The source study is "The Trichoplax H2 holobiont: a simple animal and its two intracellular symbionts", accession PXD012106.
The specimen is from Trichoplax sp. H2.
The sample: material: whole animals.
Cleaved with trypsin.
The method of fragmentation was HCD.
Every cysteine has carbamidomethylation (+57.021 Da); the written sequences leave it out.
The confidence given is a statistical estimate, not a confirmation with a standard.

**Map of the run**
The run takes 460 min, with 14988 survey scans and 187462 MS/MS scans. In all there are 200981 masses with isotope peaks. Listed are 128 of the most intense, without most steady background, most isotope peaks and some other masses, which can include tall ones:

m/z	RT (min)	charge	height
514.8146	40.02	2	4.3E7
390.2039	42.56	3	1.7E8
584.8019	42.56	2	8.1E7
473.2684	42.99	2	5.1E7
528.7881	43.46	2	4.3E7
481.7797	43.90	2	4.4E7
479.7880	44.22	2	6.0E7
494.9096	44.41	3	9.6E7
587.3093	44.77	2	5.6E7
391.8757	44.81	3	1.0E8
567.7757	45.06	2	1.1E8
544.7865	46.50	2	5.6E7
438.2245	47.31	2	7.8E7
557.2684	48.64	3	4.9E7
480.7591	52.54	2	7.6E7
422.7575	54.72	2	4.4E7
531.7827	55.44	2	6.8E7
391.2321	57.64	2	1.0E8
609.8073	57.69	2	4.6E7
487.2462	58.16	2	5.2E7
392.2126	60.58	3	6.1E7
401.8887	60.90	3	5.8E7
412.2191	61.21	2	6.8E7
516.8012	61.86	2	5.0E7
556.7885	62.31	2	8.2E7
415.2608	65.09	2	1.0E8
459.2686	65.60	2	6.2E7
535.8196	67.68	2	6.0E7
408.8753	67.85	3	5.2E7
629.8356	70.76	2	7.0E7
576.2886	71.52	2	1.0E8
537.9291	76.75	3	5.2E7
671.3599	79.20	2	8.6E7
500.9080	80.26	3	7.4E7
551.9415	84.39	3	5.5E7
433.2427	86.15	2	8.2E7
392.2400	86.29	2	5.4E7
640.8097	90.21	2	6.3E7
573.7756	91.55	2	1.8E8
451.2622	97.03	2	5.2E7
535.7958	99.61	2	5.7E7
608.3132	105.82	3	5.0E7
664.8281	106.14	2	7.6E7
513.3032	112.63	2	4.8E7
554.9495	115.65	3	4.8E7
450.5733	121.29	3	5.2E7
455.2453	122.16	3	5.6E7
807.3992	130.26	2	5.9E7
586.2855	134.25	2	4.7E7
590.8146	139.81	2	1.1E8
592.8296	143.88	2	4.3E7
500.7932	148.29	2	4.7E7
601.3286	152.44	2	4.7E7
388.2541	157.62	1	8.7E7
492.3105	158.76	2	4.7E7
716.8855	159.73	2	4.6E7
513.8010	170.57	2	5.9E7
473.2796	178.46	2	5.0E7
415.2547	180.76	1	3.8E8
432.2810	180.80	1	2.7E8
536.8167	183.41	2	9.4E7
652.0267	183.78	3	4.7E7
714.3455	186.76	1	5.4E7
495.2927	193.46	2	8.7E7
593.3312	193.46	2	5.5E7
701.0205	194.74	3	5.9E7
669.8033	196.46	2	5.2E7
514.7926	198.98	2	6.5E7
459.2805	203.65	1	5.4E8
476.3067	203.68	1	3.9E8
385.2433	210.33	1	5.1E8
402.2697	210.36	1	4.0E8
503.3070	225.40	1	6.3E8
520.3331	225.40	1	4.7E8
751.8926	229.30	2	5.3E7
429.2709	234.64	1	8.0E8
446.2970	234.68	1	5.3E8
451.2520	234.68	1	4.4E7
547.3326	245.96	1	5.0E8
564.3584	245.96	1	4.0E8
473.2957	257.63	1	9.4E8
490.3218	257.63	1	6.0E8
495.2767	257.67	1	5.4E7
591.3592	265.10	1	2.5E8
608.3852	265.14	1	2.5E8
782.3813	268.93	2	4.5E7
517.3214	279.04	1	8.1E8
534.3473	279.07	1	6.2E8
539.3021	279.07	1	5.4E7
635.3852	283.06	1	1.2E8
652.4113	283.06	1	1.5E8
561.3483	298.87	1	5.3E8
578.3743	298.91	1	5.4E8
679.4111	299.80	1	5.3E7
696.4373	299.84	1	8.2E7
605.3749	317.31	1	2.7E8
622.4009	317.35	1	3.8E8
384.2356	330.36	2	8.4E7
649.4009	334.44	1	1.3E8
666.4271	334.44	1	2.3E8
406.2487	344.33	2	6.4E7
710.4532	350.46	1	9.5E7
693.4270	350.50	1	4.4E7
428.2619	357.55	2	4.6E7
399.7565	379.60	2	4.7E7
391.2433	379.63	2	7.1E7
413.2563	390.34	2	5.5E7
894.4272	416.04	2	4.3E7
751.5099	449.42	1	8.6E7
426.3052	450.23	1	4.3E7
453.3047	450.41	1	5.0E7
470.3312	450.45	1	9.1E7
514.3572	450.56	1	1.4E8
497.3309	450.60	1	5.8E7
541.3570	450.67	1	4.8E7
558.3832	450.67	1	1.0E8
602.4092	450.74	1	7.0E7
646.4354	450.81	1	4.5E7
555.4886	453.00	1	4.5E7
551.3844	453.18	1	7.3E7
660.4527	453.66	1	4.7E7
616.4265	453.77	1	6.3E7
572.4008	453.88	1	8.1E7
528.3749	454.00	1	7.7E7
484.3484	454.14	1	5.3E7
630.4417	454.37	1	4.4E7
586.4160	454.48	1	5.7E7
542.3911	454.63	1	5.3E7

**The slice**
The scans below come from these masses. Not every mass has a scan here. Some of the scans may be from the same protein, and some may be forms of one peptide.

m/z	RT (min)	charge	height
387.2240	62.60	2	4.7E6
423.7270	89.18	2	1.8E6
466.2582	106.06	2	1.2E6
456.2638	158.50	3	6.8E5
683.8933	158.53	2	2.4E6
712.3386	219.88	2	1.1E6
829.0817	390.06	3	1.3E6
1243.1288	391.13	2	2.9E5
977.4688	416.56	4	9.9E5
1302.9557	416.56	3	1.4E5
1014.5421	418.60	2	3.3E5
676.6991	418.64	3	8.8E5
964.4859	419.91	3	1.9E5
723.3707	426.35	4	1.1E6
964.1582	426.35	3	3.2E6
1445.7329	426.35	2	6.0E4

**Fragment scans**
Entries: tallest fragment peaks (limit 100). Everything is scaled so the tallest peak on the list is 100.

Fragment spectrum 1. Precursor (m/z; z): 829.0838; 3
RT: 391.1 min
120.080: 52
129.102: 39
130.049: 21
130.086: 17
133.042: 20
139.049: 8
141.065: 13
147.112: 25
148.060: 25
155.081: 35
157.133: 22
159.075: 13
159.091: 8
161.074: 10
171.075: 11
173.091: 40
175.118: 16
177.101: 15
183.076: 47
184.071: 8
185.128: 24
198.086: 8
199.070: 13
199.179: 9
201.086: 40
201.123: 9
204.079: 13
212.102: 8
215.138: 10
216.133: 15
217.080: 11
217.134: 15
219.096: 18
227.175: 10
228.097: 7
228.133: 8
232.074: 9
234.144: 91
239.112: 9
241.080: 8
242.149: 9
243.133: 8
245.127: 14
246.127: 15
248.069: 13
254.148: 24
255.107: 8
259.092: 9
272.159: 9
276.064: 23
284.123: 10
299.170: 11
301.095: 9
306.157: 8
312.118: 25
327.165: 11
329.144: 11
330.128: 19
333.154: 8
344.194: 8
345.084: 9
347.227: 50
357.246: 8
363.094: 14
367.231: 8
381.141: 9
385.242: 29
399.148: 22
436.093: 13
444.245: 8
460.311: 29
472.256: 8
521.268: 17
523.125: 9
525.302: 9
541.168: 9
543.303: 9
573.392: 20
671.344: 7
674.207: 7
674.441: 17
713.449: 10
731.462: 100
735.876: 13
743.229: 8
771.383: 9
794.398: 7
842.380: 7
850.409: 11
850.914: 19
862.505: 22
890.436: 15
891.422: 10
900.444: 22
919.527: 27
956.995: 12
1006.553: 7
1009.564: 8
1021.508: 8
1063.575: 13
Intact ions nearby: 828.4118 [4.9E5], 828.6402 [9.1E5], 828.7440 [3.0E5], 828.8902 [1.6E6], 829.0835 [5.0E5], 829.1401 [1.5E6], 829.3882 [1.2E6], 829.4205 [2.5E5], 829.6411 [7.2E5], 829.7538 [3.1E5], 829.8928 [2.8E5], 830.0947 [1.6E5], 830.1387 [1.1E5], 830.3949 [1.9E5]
Peak identities: Imm-F 120.080, y2-H2O 201.086, y1 148.060, y1-H2O 130.049, y3-NH3 330.128, y2 219.096, b2-H2O 141.065, b2 159.075, y3-H2O 329.144, b4-H2O 327.165, b6-H2O 525.302, b5 444.245, b3-H2O 228.097
Possible identities:
- GTSVVVISPNDGIEEIANPFVQAE: 0.60
Likely also present: EAESCDCLQGFQLTHSLGGGTGSGMGTLLISK, charge 4, m/z 828.64; its peaks: y1 147.112, y2 234.144, y3 347.227, y4 460.311, y5 573.392, y6 674.441, y7 731.462, y8 862.505, y9 919.527, y10 1006.553, y11 1063.575

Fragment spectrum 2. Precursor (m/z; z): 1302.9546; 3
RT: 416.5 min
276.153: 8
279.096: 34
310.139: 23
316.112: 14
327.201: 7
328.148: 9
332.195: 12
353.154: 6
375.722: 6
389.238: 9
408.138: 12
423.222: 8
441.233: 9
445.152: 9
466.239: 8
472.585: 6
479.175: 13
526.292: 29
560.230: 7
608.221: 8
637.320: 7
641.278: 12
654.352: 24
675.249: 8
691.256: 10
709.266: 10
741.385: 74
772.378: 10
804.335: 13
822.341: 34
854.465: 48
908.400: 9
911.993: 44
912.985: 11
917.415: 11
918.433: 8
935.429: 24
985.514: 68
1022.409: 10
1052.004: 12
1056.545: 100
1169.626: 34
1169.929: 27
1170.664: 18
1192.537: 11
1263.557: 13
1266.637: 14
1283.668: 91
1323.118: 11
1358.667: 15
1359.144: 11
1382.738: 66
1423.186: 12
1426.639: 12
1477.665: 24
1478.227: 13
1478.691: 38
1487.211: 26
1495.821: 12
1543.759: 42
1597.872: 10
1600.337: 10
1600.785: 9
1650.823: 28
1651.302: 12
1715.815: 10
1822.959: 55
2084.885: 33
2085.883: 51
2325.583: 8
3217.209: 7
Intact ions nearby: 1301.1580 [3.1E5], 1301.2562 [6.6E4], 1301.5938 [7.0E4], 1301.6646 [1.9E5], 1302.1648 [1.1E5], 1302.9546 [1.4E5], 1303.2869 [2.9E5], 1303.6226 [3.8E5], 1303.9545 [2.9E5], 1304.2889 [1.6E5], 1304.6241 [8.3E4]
Peak identities: y9 1056.545, y11 1283.668, y6 741.385, y8 985.514, y12 1382.738, y16 1822.959, b18 isotope 2085.883, y7 854.465, y16 2+ 911.993, b2 279.096, b7 822.341, y10 1169.626, b18 2084.885, y4 526.292, b8 935.429, y5 654.352, int PET-H2O 310.139, y11-NH3 1266.637, int DEA 316.112, b4 479.175, b11 1263.557, b7-H2O 804.335, b3 408.138, y13 1495.821, b10 1192.537, b8-H2O 917.415, b6 709.266, b6-H2O 691.256, int DEAE 445.152, y3 389.238, int PETL 441.233, int PET 328.148, y2 276.153, b5 608.221, int ISQH 466.239, int LVN 327.201, y5-NH3 637.320, int SQH 353.154
Possible identities:
- YDEAETLLQEAFDKDSNDPETLVNLAMISQHLEK: 0.99

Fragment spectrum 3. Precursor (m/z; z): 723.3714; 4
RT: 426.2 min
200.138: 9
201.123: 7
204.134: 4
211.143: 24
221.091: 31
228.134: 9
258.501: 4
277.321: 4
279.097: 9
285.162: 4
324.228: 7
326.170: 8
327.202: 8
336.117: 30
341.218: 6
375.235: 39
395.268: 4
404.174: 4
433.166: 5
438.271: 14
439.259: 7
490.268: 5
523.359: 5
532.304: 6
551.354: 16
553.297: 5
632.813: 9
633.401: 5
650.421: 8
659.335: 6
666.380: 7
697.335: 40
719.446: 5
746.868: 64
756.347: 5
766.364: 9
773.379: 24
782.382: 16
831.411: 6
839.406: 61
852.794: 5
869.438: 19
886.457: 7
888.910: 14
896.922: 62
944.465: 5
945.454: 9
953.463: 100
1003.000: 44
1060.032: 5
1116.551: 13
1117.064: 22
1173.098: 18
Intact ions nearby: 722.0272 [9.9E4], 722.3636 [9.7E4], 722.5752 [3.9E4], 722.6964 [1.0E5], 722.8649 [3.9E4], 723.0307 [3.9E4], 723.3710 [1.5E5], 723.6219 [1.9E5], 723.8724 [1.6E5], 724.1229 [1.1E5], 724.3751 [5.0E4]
Peak identities: y16 2+ 953.463, y12 2+ 746.868, y15 2+ 896.922, y14 2+ 839.406, y17 2+ 1003.000, y11 2+ 697.335, y3 375.235, b2 221.091, b3 336.117, int PL 211.143, b7 773.379, b8-NH3 869.438, y20 2+ 1173.098, y13 2+ 782.382, int PLLNL 551.354, int PLLN 438.271, y19 2+ 1116.551, int LN-CO 200.138, y10 2+ 632.813, int YD 279.097, y6 766.364, int LN 228.134, int PLLNLV 650.421, int DPL 326.170, int NLV 327.202, b8 886.457, int LS 201.123, int PLL 324.228, b6 659.335, int LLN 341.218, y16-H2O 2+ 944.465, b4 433.166, b7-NH3 756.347
Possible identities:
- GYDPLLNLVLDNAVENLRDFEDLSR: 0.99

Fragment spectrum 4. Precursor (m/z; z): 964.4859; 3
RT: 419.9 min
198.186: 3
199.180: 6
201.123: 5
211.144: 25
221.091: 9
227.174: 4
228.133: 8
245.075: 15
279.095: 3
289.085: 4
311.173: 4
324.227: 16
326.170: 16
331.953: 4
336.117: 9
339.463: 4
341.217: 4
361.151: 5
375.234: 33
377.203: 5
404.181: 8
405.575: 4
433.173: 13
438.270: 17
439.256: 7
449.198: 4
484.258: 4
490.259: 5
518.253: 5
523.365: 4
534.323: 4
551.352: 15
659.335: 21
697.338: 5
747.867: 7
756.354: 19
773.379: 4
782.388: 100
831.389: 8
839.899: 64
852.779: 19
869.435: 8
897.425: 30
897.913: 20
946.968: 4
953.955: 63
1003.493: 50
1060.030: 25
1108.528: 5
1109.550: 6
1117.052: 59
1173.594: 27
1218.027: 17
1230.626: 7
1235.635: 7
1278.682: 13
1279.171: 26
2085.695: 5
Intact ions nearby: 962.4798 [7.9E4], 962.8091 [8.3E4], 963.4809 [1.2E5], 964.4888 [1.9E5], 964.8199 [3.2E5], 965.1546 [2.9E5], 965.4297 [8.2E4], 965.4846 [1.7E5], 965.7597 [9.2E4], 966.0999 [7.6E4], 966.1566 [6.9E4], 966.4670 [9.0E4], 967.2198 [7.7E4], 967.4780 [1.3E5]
Compared with scan 3, this peptide measures about 0.98 Da heavier. Shared peaks include scan 3's b2, b3, b4, b6, b7, y3, y11 2+ and y13 2+. Moved by the same mass, divided by the ion's charge: that scan's y14 2+ to 839.899, y16 2+ to 953.955, y17 2+ to 1003.493, y19 2+ to 1117.052, y20 2+ to 1173.594.
Peak identities: y13 2+ 782.388, y14 2+ 839.899, y16 2+ 953.955, y19 2+ 1117.052, y17 2+ 1003.493, y3 375.234, y20 2+ 1173.594, y18 2+ 1060.030, int PL 211.144, b6 659.335, y22 3+ 852.779, b7-NH3 756.354, int PLLN 438.270, int PLL 324.227, int DPL 326.170, int ED 245.075, int PLLNL 551.352, b4 433.173, b2 221.091, b3 336.117, y14-NH3 2+ 831.389, b8-NH3 869.435, int LN 228.133, int DPLL 439.256, int LL-CO 199.180, y11 2+ 697.338, int LS 201.123, y19-NH3 2+ 1108.528, y4 490.259, int LL 227.174, b7 773.379, int LLN 341.217, int YD 279.095
Possible identities:
- GYDPLLNLVLDN[Deamidated]AVENLRDFEDLSR: 0.98

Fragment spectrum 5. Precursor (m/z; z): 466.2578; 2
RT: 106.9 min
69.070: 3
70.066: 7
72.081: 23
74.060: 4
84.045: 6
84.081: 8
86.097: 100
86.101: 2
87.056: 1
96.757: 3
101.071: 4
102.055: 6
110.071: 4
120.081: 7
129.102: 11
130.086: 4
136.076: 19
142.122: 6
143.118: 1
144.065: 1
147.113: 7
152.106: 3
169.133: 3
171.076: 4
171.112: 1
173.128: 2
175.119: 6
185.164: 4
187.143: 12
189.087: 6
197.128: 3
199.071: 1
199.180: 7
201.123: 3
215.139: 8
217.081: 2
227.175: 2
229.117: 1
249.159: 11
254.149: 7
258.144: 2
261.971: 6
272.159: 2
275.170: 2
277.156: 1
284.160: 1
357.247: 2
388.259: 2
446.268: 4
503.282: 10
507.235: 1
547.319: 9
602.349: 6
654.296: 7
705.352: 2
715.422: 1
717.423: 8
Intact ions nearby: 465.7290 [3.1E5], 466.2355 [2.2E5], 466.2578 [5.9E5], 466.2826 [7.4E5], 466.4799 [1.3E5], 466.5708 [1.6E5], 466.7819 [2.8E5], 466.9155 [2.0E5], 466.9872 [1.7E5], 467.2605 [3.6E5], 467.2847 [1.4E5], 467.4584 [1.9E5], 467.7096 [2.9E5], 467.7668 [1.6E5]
Peak identities: Imm-L/I 86.097, Imm-V 72.081, y1-H2O 129.102, y4 503.282, Imm-K-NH3 84.081, y1 147.113, y5 602.349, a1 102.055, Imm-E-H2O 84.045, a2 189.087, Imm-Q 101.071, y1-NH3 130.086, int SI 201.123, y3 388.259, y2-NH3 258.144, int SI-CO 173.128, y2 275.170, b2 217.081, b2-H2O 199.071, int DL 229.117
Possible identities:
- ESIVDLQK: 0.99

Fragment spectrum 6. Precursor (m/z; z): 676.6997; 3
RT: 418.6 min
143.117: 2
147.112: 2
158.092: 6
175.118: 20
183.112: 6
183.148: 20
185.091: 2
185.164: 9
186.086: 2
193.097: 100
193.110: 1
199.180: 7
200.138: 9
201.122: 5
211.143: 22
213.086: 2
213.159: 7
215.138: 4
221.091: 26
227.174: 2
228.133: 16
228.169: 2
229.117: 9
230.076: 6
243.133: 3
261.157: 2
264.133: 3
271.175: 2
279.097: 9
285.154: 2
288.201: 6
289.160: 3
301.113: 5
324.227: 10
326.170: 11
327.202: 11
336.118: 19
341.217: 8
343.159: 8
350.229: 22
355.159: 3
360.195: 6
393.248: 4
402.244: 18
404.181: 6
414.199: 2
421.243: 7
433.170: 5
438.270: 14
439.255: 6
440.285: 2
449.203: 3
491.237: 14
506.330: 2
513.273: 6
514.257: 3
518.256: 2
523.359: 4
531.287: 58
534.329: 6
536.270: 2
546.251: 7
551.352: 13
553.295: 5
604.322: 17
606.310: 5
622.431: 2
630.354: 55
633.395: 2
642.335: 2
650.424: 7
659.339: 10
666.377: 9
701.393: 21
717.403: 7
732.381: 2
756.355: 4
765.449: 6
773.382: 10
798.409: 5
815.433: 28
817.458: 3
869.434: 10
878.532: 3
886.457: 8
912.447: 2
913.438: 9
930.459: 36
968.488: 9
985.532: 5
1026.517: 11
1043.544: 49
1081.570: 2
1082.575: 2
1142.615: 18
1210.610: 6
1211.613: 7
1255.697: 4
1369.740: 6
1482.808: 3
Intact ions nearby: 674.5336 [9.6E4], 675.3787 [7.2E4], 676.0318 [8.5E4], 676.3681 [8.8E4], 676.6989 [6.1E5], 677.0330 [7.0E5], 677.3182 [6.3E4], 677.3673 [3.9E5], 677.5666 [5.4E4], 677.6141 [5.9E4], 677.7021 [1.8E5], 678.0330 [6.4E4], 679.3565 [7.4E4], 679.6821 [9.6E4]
Compared with scan 3, this peptide measures about 862.38 Da lighter. The peaks in common include that scan's b2, b3, b4, b6, b7 and b8.
Peak identities: a2 193.097, y4 531.287, y5 630.354, y9 1043.544, y8 930.459, y7 815.433, b2 221.091, int PL 211.143, y6 701.393, int PL-CO 183.148, y1 175.118, b3 336.118, y10 1142.615, y3 402.244, int LN 228.133, int PLLN 438.270, int PLLNL 551.352, int DPL 326.170, y9-NH3 1026.517, int NLV 327.202, b8-NH3 869.434, int PLL 324.227, b6 659.339, b7 773.382, int LN-CO 200.138, int YD 279.097, int LV-CO 185.164, y8-NH3 913.438, int LD 229.117, b8 886.457, int LLN 341.217, int LDN 343.159, int LV 213.159, b5 546.251, int PLLNLV 650.424, int LL-CO 199.180, int DPLL 439.255, int DN 230.076, y2 288.201, y12 1369.740, y4-H2O 513.273, y1-NH3 158.092, int LD-CO 201.122, b9 985.532, int DNA 301.113, y7-NH3 798.409, b4 433.170, y11 1255.697, b7-NH3 756.355, y13 1482.808, y4-NH3 514.257, int DP-CO 185.091, int NAV 285.154, int LL 227.174, int LDNA 414.199, int NA 186.086, int DP 213.086, y2-NH3 271.175, int LNLV 440.285, y8-H2O 912.447, a5 518.256, y3-NH3 2+ 193.110
Possible identities:
- GYDPLLNLVLDNAVENLR: 0.99

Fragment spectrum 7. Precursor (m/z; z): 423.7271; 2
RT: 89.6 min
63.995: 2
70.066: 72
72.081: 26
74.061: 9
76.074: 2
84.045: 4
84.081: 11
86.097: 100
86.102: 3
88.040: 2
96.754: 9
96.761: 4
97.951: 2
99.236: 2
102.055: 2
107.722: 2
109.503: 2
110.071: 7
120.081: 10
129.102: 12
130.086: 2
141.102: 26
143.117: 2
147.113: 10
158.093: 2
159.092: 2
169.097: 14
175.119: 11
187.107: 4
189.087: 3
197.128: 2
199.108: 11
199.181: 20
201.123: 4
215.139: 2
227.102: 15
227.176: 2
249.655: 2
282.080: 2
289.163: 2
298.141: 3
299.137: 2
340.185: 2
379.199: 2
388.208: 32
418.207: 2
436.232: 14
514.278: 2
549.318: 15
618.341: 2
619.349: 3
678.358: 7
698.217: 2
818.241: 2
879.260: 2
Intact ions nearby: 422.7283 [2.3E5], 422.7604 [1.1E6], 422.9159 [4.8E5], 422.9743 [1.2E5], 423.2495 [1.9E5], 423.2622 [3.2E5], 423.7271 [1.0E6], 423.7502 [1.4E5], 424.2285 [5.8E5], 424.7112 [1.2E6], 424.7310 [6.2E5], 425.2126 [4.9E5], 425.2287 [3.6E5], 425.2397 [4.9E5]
Peak identities: Imm-L/I 86.097, Imm-P 70.066, y6 2+ 388.208, a2 141.102, y4 549.318, int PE 227.102, b2 169.097, y3 436.232, int PE-CO 199.108, y1 175.119, Imm-F 120.081, y5 678.358, Imm-E-H2O 84.045, b3 298.141, Imm-E 102.055, y1-NH3 158.093, y2 289.163, int PEI 340.185, y6-H2O 2+ 379.199
Possible identities:
- APEIFNR: 0.99

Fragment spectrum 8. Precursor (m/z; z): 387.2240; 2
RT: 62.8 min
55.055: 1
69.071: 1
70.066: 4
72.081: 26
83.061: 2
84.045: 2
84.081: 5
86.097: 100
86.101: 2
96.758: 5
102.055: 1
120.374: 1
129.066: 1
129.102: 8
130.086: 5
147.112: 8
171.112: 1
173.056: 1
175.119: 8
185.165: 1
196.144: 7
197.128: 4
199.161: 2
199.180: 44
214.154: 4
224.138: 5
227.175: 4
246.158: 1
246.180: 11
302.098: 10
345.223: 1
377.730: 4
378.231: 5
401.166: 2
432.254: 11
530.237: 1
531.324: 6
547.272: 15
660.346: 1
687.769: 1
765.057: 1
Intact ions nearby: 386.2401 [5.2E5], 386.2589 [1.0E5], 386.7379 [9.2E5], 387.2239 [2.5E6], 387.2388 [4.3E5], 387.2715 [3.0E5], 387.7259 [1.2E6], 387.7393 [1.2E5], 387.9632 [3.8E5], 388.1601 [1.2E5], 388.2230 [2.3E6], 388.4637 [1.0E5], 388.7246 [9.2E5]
Peak identities: -
Possible identities: no confident match

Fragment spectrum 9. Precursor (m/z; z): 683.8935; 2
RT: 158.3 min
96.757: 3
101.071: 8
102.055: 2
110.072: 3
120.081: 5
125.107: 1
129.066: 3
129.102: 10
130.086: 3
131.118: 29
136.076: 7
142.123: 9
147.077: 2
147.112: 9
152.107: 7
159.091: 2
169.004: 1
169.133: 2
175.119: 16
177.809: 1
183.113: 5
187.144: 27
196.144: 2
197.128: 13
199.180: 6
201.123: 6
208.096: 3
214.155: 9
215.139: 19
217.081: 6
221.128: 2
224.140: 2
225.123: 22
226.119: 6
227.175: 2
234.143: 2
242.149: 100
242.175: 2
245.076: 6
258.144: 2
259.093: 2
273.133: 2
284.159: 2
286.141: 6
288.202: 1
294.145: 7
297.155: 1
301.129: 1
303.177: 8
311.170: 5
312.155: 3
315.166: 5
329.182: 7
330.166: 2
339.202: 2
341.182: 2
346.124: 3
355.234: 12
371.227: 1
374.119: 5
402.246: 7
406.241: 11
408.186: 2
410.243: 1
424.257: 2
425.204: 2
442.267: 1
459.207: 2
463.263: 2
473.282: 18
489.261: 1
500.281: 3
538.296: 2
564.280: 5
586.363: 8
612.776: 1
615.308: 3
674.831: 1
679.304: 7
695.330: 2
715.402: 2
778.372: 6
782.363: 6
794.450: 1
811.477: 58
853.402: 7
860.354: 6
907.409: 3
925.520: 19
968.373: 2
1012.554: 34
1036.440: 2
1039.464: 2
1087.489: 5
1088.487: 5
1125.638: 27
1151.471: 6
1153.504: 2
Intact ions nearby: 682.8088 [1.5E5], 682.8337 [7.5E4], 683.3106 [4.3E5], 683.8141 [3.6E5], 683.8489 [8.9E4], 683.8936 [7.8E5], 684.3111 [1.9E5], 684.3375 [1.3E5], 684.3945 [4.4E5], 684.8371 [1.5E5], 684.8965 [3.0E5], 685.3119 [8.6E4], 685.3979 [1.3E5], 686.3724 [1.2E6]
Peak identities: b2 242.149, y7 811.477, y9 1012.554, y10 1125.638, b2-NH3 225.123, y8 925.520, y4 473.282, y1 175.119, b3 355.234, y7 2+ 406.241, a2 214.155, y2 303.177, y5 586.363, Imm-Q 101.071, y3 402.246, int QLS 329.182, int LS 201.123, int PQ 226.119, int LS-H2O 183.113, int LSN 315.166, int QLS-H2O 311.170, b5-H2O 538.296, y8 2+ 463.263, b4-H2O 424.257, b2-H2O 224.140, int PQL 339.202, y7-NH3 794.450, b4 442.267, int LSN-H2O 297.155, int PQLA 410.243
Possible identities:
- LQLSNPQLAVQR: 0.99

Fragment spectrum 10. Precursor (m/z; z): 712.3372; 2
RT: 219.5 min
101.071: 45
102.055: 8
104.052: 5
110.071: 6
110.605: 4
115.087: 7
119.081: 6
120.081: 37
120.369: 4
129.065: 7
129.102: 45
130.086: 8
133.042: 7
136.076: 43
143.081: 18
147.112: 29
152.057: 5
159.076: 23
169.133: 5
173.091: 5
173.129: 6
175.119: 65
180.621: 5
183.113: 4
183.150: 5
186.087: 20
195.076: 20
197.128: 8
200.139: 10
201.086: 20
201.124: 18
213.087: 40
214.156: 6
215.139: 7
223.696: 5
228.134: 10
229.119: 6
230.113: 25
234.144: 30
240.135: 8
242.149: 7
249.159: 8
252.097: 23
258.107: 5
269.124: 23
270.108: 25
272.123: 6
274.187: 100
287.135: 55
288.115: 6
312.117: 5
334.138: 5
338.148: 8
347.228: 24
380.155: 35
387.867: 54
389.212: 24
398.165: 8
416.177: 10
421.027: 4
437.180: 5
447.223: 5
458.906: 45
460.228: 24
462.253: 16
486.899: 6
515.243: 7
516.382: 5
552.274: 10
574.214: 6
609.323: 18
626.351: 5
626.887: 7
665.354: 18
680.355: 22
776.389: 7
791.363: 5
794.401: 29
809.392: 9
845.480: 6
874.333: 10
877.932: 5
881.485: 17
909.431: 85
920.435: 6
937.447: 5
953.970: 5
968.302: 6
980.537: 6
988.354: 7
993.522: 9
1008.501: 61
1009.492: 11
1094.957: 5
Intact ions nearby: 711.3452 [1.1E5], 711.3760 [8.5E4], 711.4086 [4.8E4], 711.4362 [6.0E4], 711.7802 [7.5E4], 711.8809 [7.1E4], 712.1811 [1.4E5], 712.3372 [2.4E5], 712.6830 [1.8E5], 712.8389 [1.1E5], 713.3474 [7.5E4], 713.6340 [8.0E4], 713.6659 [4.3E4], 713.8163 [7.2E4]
Peak identities: y2 274.187, y7 909.431, y1 175.119, y8 1008.501, int TGQ 287.135, Imm-Q 101.071, Imm-Y 136.076, b2-H2O 213.087, y6 794.401, b3-H2O 270.108, y3 389.212, int TGQ-H2O 269.124, y5 665.354, b4 416.177, y4 552.274, a1 102.055, b4-H2O 398.165, b5 515.243, y6-H2O 776.389, b3 288.115
Possible identities:
- [Acetyl]-STGQVDELYDVR: 0.99

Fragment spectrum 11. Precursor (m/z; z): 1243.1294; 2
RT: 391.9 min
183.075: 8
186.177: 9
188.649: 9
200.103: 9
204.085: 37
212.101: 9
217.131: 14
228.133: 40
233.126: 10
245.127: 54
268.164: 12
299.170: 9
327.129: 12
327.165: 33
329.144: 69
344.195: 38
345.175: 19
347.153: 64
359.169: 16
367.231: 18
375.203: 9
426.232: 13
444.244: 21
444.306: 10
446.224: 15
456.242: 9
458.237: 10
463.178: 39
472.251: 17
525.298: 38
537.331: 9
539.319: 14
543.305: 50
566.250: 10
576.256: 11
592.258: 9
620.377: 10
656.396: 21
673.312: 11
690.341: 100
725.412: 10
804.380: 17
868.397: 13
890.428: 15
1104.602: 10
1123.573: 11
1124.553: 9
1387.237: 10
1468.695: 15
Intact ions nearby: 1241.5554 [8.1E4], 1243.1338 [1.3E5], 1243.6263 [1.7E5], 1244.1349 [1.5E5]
Peak identities: y6 690.341, y3-H2O 329.144, y3 347.153, int PF 245.127, b6 543.305, int VQ 228.133, int PFV 344.195, b6-H2O 525.298, b4-H2O 327.165, b5 444.244, b7 656.396, b4 345.175, int PFVQ 472.251, y7 804.380, int NPF 359.169, y4 446.224, int PF-CO 217.131, b5-H2O 426.232, int PND 327.129, y5-NH3 576.256, y6-NH3 673.312, b8-H2O 725.412, int NPFV 458.237, int IAN 299.170, int FVQ 375.203, int PN 212.101, int QA 200.103
Possible identities:
- GTSVVVISPNDGIEEIANPFVQAE: 0.90

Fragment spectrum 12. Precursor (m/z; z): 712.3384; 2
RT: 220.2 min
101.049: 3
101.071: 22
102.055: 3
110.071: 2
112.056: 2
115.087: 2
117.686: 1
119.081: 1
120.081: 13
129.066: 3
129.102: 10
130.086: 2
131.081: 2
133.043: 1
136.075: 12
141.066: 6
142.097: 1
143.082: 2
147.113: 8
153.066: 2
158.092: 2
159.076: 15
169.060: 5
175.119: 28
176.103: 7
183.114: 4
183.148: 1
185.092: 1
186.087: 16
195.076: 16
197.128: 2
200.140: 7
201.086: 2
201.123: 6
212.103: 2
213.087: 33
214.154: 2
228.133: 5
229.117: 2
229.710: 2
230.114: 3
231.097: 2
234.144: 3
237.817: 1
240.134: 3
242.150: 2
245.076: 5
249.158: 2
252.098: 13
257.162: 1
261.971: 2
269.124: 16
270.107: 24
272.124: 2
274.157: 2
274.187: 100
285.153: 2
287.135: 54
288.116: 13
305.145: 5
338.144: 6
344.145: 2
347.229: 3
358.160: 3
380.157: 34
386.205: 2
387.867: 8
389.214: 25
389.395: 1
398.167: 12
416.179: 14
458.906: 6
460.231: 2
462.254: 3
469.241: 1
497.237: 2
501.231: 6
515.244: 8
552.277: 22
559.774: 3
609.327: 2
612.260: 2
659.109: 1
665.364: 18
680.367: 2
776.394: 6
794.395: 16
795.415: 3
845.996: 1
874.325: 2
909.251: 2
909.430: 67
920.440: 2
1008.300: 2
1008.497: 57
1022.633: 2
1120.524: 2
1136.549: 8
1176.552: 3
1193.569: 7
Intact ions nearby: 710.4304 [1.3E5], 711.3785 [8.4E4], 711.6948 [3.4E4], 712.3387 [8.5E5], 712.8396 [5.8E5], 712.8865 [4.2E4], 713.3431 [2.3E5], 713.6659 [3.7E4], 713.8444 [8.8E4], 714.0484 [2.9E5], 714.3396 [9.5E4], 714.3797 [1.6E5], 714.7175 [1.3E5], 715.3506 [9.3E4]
The same precursor as scan 10. The peaks in common include that scan's y1, y2, y3, y4, y5, y6, y7 and y8.
Peak identities: y2 274.187, y7 909.430, y8 1008.497, int TGQ 287.135, b2-H2O 213.087, y1 175.119, y3 389.214, b3-H2O 270.107, Imm-Q 101.071, y4 552.277, y5 665.364, int GQ 186.087, int TGQ-H2O 269.124, y6 794.395, int TG 159.076, b4 416.179, b3 288.116, b4-H2O 398.167, Imm-Y 136.075, b5 515.244, y9 1136.549, int QV-CO 200.140, y10 1193.569, y6-H2O 776.394, int TG-H2O 141.066, int DE 245.076, int QV 228.133, a1 102.055, y9-H2O 2+ 559.774, y10-NH3 1176.552, int DEL 358.160, b6-H2O 612.260, int GQV 285.153, int TG-CO 131.081, int VDE 344.145, int TGQV 386.205, b5-H2O 497.237, y1-NH3 158.092, b2 231.097, y2-NH3 257.162
Possible identities:
- [Acetyl]-STGQVDELYDVR: 0.99

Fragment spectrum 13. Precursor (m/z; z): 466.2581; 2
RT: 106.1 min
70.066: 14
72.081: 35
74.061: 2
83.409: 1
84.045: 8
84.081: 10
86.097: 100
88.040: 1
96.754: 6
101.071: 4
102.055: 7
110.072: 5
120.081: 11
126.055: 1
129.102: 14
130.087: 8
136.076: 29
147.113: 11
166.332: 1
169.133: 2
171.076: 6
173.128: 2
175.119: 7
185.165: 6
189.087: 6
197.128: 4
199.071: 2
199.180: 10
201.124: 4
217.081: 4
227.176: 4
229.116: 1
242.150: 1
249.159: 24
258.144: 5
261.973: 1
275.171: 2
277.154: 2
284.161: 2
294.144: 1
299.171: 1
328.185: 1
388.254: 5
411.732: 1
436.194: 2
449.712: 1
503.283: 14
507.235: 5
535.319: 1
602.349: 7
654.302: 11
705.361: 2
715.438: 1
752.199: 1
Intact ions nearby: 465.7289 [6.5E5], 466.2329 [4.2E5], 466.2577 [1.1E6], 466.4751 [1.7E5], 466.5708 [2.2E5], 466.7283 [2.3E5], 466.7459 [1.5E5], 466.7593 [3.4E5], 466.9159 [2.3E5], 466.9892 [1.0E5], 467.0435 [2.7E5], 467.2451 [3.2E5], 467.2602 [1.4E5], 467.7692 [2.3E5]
Same precursor as scan 5. Shared peaks include that scan's b2, y1, y2, y3, y4 and y5.
Peak identities: Imm-L/I 86.097, Imm-V 72.081, y1-H2O 129.102, y4 503.283, y1 147.113, Imm-K-NH3 84.081, Imm-E-H2O 84.045, y1-NH3 130.087, a1 102.055, y5 602.349, a2 189.087, y3 388.254, y2-NH3 258.144, b2 217.081, Imm-Q 101.071, int SI 201.124, int SI-CO 173.128, b2-H2O 199.071, y2 275.171, int LQ 242.150, y6 715.438, int DL 229.116, int IVD 328.185, Imm-D 88.040
Possible identities:
- ESIVDLQK: 0.99

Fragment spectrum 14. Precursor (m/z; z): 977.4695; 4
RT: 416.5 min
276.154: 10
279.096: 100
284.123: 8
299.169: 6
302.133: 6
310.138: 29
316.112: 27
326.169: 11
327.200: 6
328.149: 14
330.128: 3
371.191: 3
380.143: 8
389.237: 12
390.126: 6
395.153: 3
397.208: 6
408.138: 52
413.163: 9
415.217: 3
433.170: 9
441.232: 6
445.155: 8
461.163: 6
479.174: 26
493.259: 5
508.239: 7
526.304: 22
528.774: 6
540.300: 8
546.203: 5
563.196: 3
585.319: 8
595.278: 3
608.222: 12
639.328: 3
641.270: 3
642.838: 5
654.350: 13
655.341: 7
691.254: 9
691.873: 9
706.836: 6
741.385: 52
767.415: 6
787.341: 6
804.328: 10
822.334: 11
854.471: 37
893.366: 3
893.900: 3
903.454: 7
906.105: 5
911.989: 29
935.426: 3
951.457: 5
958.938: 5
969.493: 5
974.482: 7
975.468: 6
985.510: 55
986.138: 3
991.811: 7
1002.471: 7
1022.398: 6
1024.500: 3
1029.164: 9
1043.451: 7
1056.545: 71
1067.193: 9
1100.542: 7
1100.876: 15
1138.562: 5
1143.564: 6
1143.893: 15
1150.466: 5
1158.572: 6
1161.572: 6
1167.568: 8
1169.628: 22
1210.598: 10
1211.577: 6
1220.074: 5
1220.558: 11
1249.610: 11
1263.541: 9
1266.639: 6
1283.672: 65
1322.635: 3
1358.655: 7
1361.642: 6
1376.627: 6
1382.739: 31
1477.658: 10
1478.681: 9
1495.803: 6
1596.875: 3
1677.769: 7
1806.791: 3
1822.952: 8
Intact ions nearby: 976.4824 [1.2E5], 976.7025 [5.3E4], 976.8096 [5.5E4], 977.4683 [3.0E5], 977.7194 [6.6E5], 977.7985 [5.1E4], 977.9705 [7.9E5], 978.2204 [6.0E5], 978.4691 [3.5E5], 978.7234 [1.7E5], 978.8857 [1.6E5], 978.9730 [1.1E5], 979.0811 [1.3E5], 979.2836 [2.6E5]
The same neutral mass as scan 2, in a different charge state and at about the same time. The peaks in common include scan 2's y8, y9, y10, y11, y12, y13, y16 and y16 2+.
Peak identities: b2 279.096, y9 1056.545, y11 1283.672, y8 985.510, y6 741.385, b3 408.138, y7 854.471, y12 1382.739, y16 2+ 911.989, int PET-H2O 310.138, int DEA 316.112, b4 479.174, y4 526.304, y10 1169.628, y30 3+ isotope 1143.893, y29 3+ isotope 1100.876, int PET 328.149, y5 654.350, y3 389.237, b5 608.222, b7 822.334, b7-H2O 804.328, y2 276.154, y12 2+ 691.873, y27 3+ 1029.164, b6-H2O 691.254, int PETLV 540.300, int DEAE 445.155, int AET-H2O 284.123, a3 380.143, y10 2+ 585.319, y16 1822.952, y29 3+ 1100.542, y30 3+ 1143.564, b3-H2O 390.126, int AET 302.133, y13 1495.803, int PETL 441.232, y11-NH3 1266.639, int NLA 299.169, int LVN 327.200, b4-H2O 461.163, y9 2+ 528.774, y17 2+ 969.493, y8 2+ 493.259, y6 2+ 371.191, b8 935.426, int AETL 415.217, y23 2+ 1322.635, int EAE 330.128, y14 1596.875
Possible identities:
- YDEAETLLQEAFDKDSNDPETLVNLAMISQHLEK: 0.99

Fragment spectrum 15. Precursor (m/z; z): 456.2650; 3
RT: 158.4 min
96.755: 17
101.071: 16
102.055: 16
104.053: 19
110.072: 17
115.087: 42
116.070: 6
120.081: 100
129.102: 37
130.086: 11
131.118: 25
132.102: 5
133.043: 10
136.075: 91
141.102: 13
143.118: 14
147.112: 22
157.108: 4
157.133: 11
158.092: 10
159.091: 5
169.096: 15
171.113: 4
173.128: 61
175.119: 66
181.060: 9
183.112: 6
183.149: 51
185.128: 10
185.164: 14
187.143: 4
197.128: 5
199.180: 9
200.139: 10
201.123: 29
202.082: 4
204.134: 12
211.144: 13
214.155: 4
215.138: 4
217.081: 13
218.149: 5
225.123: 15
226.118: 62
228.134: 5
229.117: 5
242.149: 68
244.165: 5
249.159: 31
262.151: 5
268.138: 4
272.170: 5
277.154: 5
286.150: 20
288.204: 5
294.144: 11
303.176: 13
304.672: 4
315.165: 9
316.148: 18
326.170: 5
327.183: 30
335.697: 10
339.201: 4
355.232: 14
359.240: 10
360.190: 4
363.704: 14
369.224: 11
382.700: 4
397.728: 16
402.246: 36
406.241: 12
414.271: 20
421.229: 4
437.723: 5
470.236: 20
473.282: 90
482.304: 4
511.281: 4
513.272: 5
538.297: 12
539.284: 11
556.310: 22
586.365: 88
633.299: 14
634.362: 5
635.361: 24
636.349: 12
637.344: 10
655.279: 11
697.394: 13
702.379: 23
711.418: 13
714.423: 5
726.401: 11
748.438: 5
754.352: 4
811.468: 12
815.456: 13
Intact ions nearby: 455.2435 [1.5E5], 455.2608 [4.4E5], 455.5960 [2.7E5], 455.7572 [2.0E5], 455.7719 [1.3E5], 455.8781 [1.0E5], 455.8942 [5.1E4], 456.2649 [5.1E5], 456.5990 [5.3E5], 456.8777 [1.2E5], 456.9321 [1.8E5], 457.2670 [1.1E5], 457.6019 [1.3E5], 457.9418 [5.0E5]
The same neutral mass as scan 9, at another charge and at about the same time. Recurring here: that scan's b2, b3, y1, y2, y3, y4, y5 and y7 2+.
Peak identities: y4 473.282, y5 586.365, b2 242.149, y1 175.119, y3 402.246, b5 556.310, y2-NH3 286.150, Imm-Q 101.071, y7-NH3 2+ 397.728, b2-NH3 225.123, b3 355.232, y6-NH3 697.394, y2 303.176, y7 2+ 406.241, b5-H2O 538.297, b5-NH3 539.284, y1-NH3 158.092, int LSN 315.165, y6 714.423, int PQL 339.201, a2 214.155, y1-H2O 157.108
Possible identities:
- LQLSNPQLAVQR: 0.99

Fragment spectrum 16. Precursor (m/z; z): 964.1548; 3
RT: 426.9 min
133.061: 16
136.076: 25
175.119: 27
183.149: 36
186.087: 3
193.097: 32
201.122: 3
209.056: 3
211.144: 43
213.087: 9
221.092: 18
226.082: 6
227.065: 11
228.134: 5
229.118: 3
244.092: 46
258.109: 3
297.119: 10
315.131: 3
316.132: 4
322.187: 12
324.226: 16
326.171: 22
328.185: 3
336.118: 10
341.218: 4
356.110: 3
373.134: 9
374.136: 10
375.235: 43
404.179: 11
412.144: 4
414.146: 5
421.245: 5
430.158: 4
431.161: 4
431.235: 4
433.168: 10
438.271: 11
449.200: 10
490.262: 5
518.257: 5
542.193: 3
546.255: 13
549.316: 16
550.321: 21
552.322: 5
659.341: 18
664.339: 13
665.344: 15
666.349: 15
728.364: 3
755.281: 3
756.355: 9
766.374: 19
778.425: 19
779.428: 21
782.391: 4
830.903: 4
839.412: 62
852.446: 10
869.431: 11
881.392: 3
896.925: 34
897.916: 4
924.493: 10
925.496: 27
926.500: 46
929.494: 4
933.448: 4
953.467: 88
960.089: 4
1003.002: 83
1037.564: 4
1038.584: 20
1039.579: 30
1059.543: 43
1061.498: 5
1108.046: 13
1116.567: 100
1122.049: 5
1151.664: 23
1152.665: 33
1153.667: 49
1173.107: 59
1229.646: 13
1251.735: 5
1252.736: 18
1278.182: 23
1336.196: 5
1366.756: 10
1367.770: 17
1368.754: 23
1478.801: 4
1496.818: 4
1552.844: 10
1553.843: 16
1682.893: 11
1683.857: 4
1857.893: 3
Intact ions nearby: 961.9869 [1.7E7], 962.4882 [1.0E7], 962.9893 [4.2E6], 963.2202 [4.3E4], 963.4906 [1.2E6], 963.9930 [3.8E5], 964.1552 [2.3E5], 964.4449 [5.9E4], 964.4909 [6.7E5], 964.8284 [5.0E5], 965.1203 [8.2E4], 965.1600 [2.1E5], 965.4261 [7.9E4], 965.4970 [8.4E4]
The same neutral mass as scan 3, in a different charge state. Shared peaks include scan 3's y6, y13 2+, y14 2+, y15 2+, y16 2+, y17 2+, y19 2+ and y20 2+.
Peak identities: y19 2+ 1116.567, y16 2+ 953.467, y17 2+ 1003.002, y14 2+ 839.412, y20 2+ 1173.107, int EN 244.092, int PL 211.144, y18 2+ 1059.543, y3 375.235, int PL-CO 183.149, y15 2+ 896.925, a2 193.097, y1 175.119, Imm-Y 136.076, y22 2+ 1278.182, int DPL 326.171, y6 766.374, b2 221.092, b6 659.341, int PLL 324.226, b5 546.255, y21 2+ 1229.646, y19-NH3 2+ 1108.046, int PLLN 438.271, b3 336.118, b4 433.168, b7-NH3 756.355, int DP 213.087, int EN-H2O 226.082, y4 490.262, int LN 228.134, a5 518.257, y13 2+ 782.391, int LLN 341.218, y14-NH3 2+ 830.903, int LS 201.122, int NA 186.087, y7 881.392, int VLD 328.185, int LD 229.118
Possible identities:
- GYDPLLNLVLDNAVENLRDFEDLSR: 0.99

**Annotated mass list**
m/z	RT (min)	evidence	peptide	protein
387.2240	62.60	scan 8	unlabelled	-
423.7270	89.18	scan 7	APEIFNR	Coatomer subunit epsilon (B3RR57)
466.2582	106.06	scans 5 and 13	ESIVDLQK	Sm domain-containing protein (B3RU44)
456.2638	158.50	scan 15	LQLSNPQLAVQR	Coatomer subunit epsilon (B3RR57)
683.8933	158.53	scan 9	LQLSNPQLAVQR	Coatomer subunit epsilon (B3RR57)
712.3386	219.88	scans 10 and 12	[Acetyl]-STGQVDELYDVR	Coatomer subunit epsilon (B3RR57)
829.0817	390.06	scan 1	GTSVVVISPNDGIEEIANPFVQAE (uncertain)	Sm domain-containing protein (B3RU44), if the peptide is right
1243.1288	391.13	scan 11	GTSVVVISPNDGIEEIANPFVQAE	Sm domain-containing protein (B3RU44)
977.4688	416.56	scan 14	YDEAETLLQEAFDKDSNDPETLVNLAMISQHLEK	Coatomer subunit epsilon (B3RR57)
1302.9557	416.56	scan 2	YDEAETLLQEAFDKDSNDPETLVNLAMISQHLEK	Coatomer subunit epsilon (B3RR57)
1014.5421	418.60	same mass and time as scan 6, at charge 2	GYDPLLNLVLDNAVENLR	Sm domain-containing protein (B3RU44)
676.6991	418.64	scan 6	GYDPLLNLVLDNAVENLR	Sm domain-containing protein (B3RU44)
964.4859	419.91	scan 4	GYDPLLNLVLDN[Deamidated]AVENLRDFEDLSR	Sm domain-containing protein (B3RU44)
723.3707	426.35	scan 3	GYDPLLNLVLDNAVENLRDFEDLSR	Sm domain-containing protein (B3RU44)
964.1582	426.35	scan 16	GYDPLLNLVLDNAVENLRDFEDLSR	Sm domain-containing protein (B3RU44)
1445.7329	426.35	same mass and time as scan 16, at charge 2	GYDPLLNLVLDNAVENLRDFEDLSR	Sm domain-containing protein (B3RU44)

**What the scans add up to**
- Scans 2, 7, 9, 10, 12, 14 and 15: 4 peptides of Coatomer subunit epsilon (TRIADDRAFT_37307, B3RR57, Trichoplax adhaerens). These scans cover residues 2-13, 31-42 and 222-262 of its 300 residues.
- Scans 3, 4, 5, 6, 11, 13 and 16: 4 peptides of Sm domain-containing protein (TRIADDRAFT_55150, B3RU44, Trichoplax adhaerens). These scans cover residues 11-18, 40-64 and 79-102 of its 102 residues. Scan 1 may belong here too.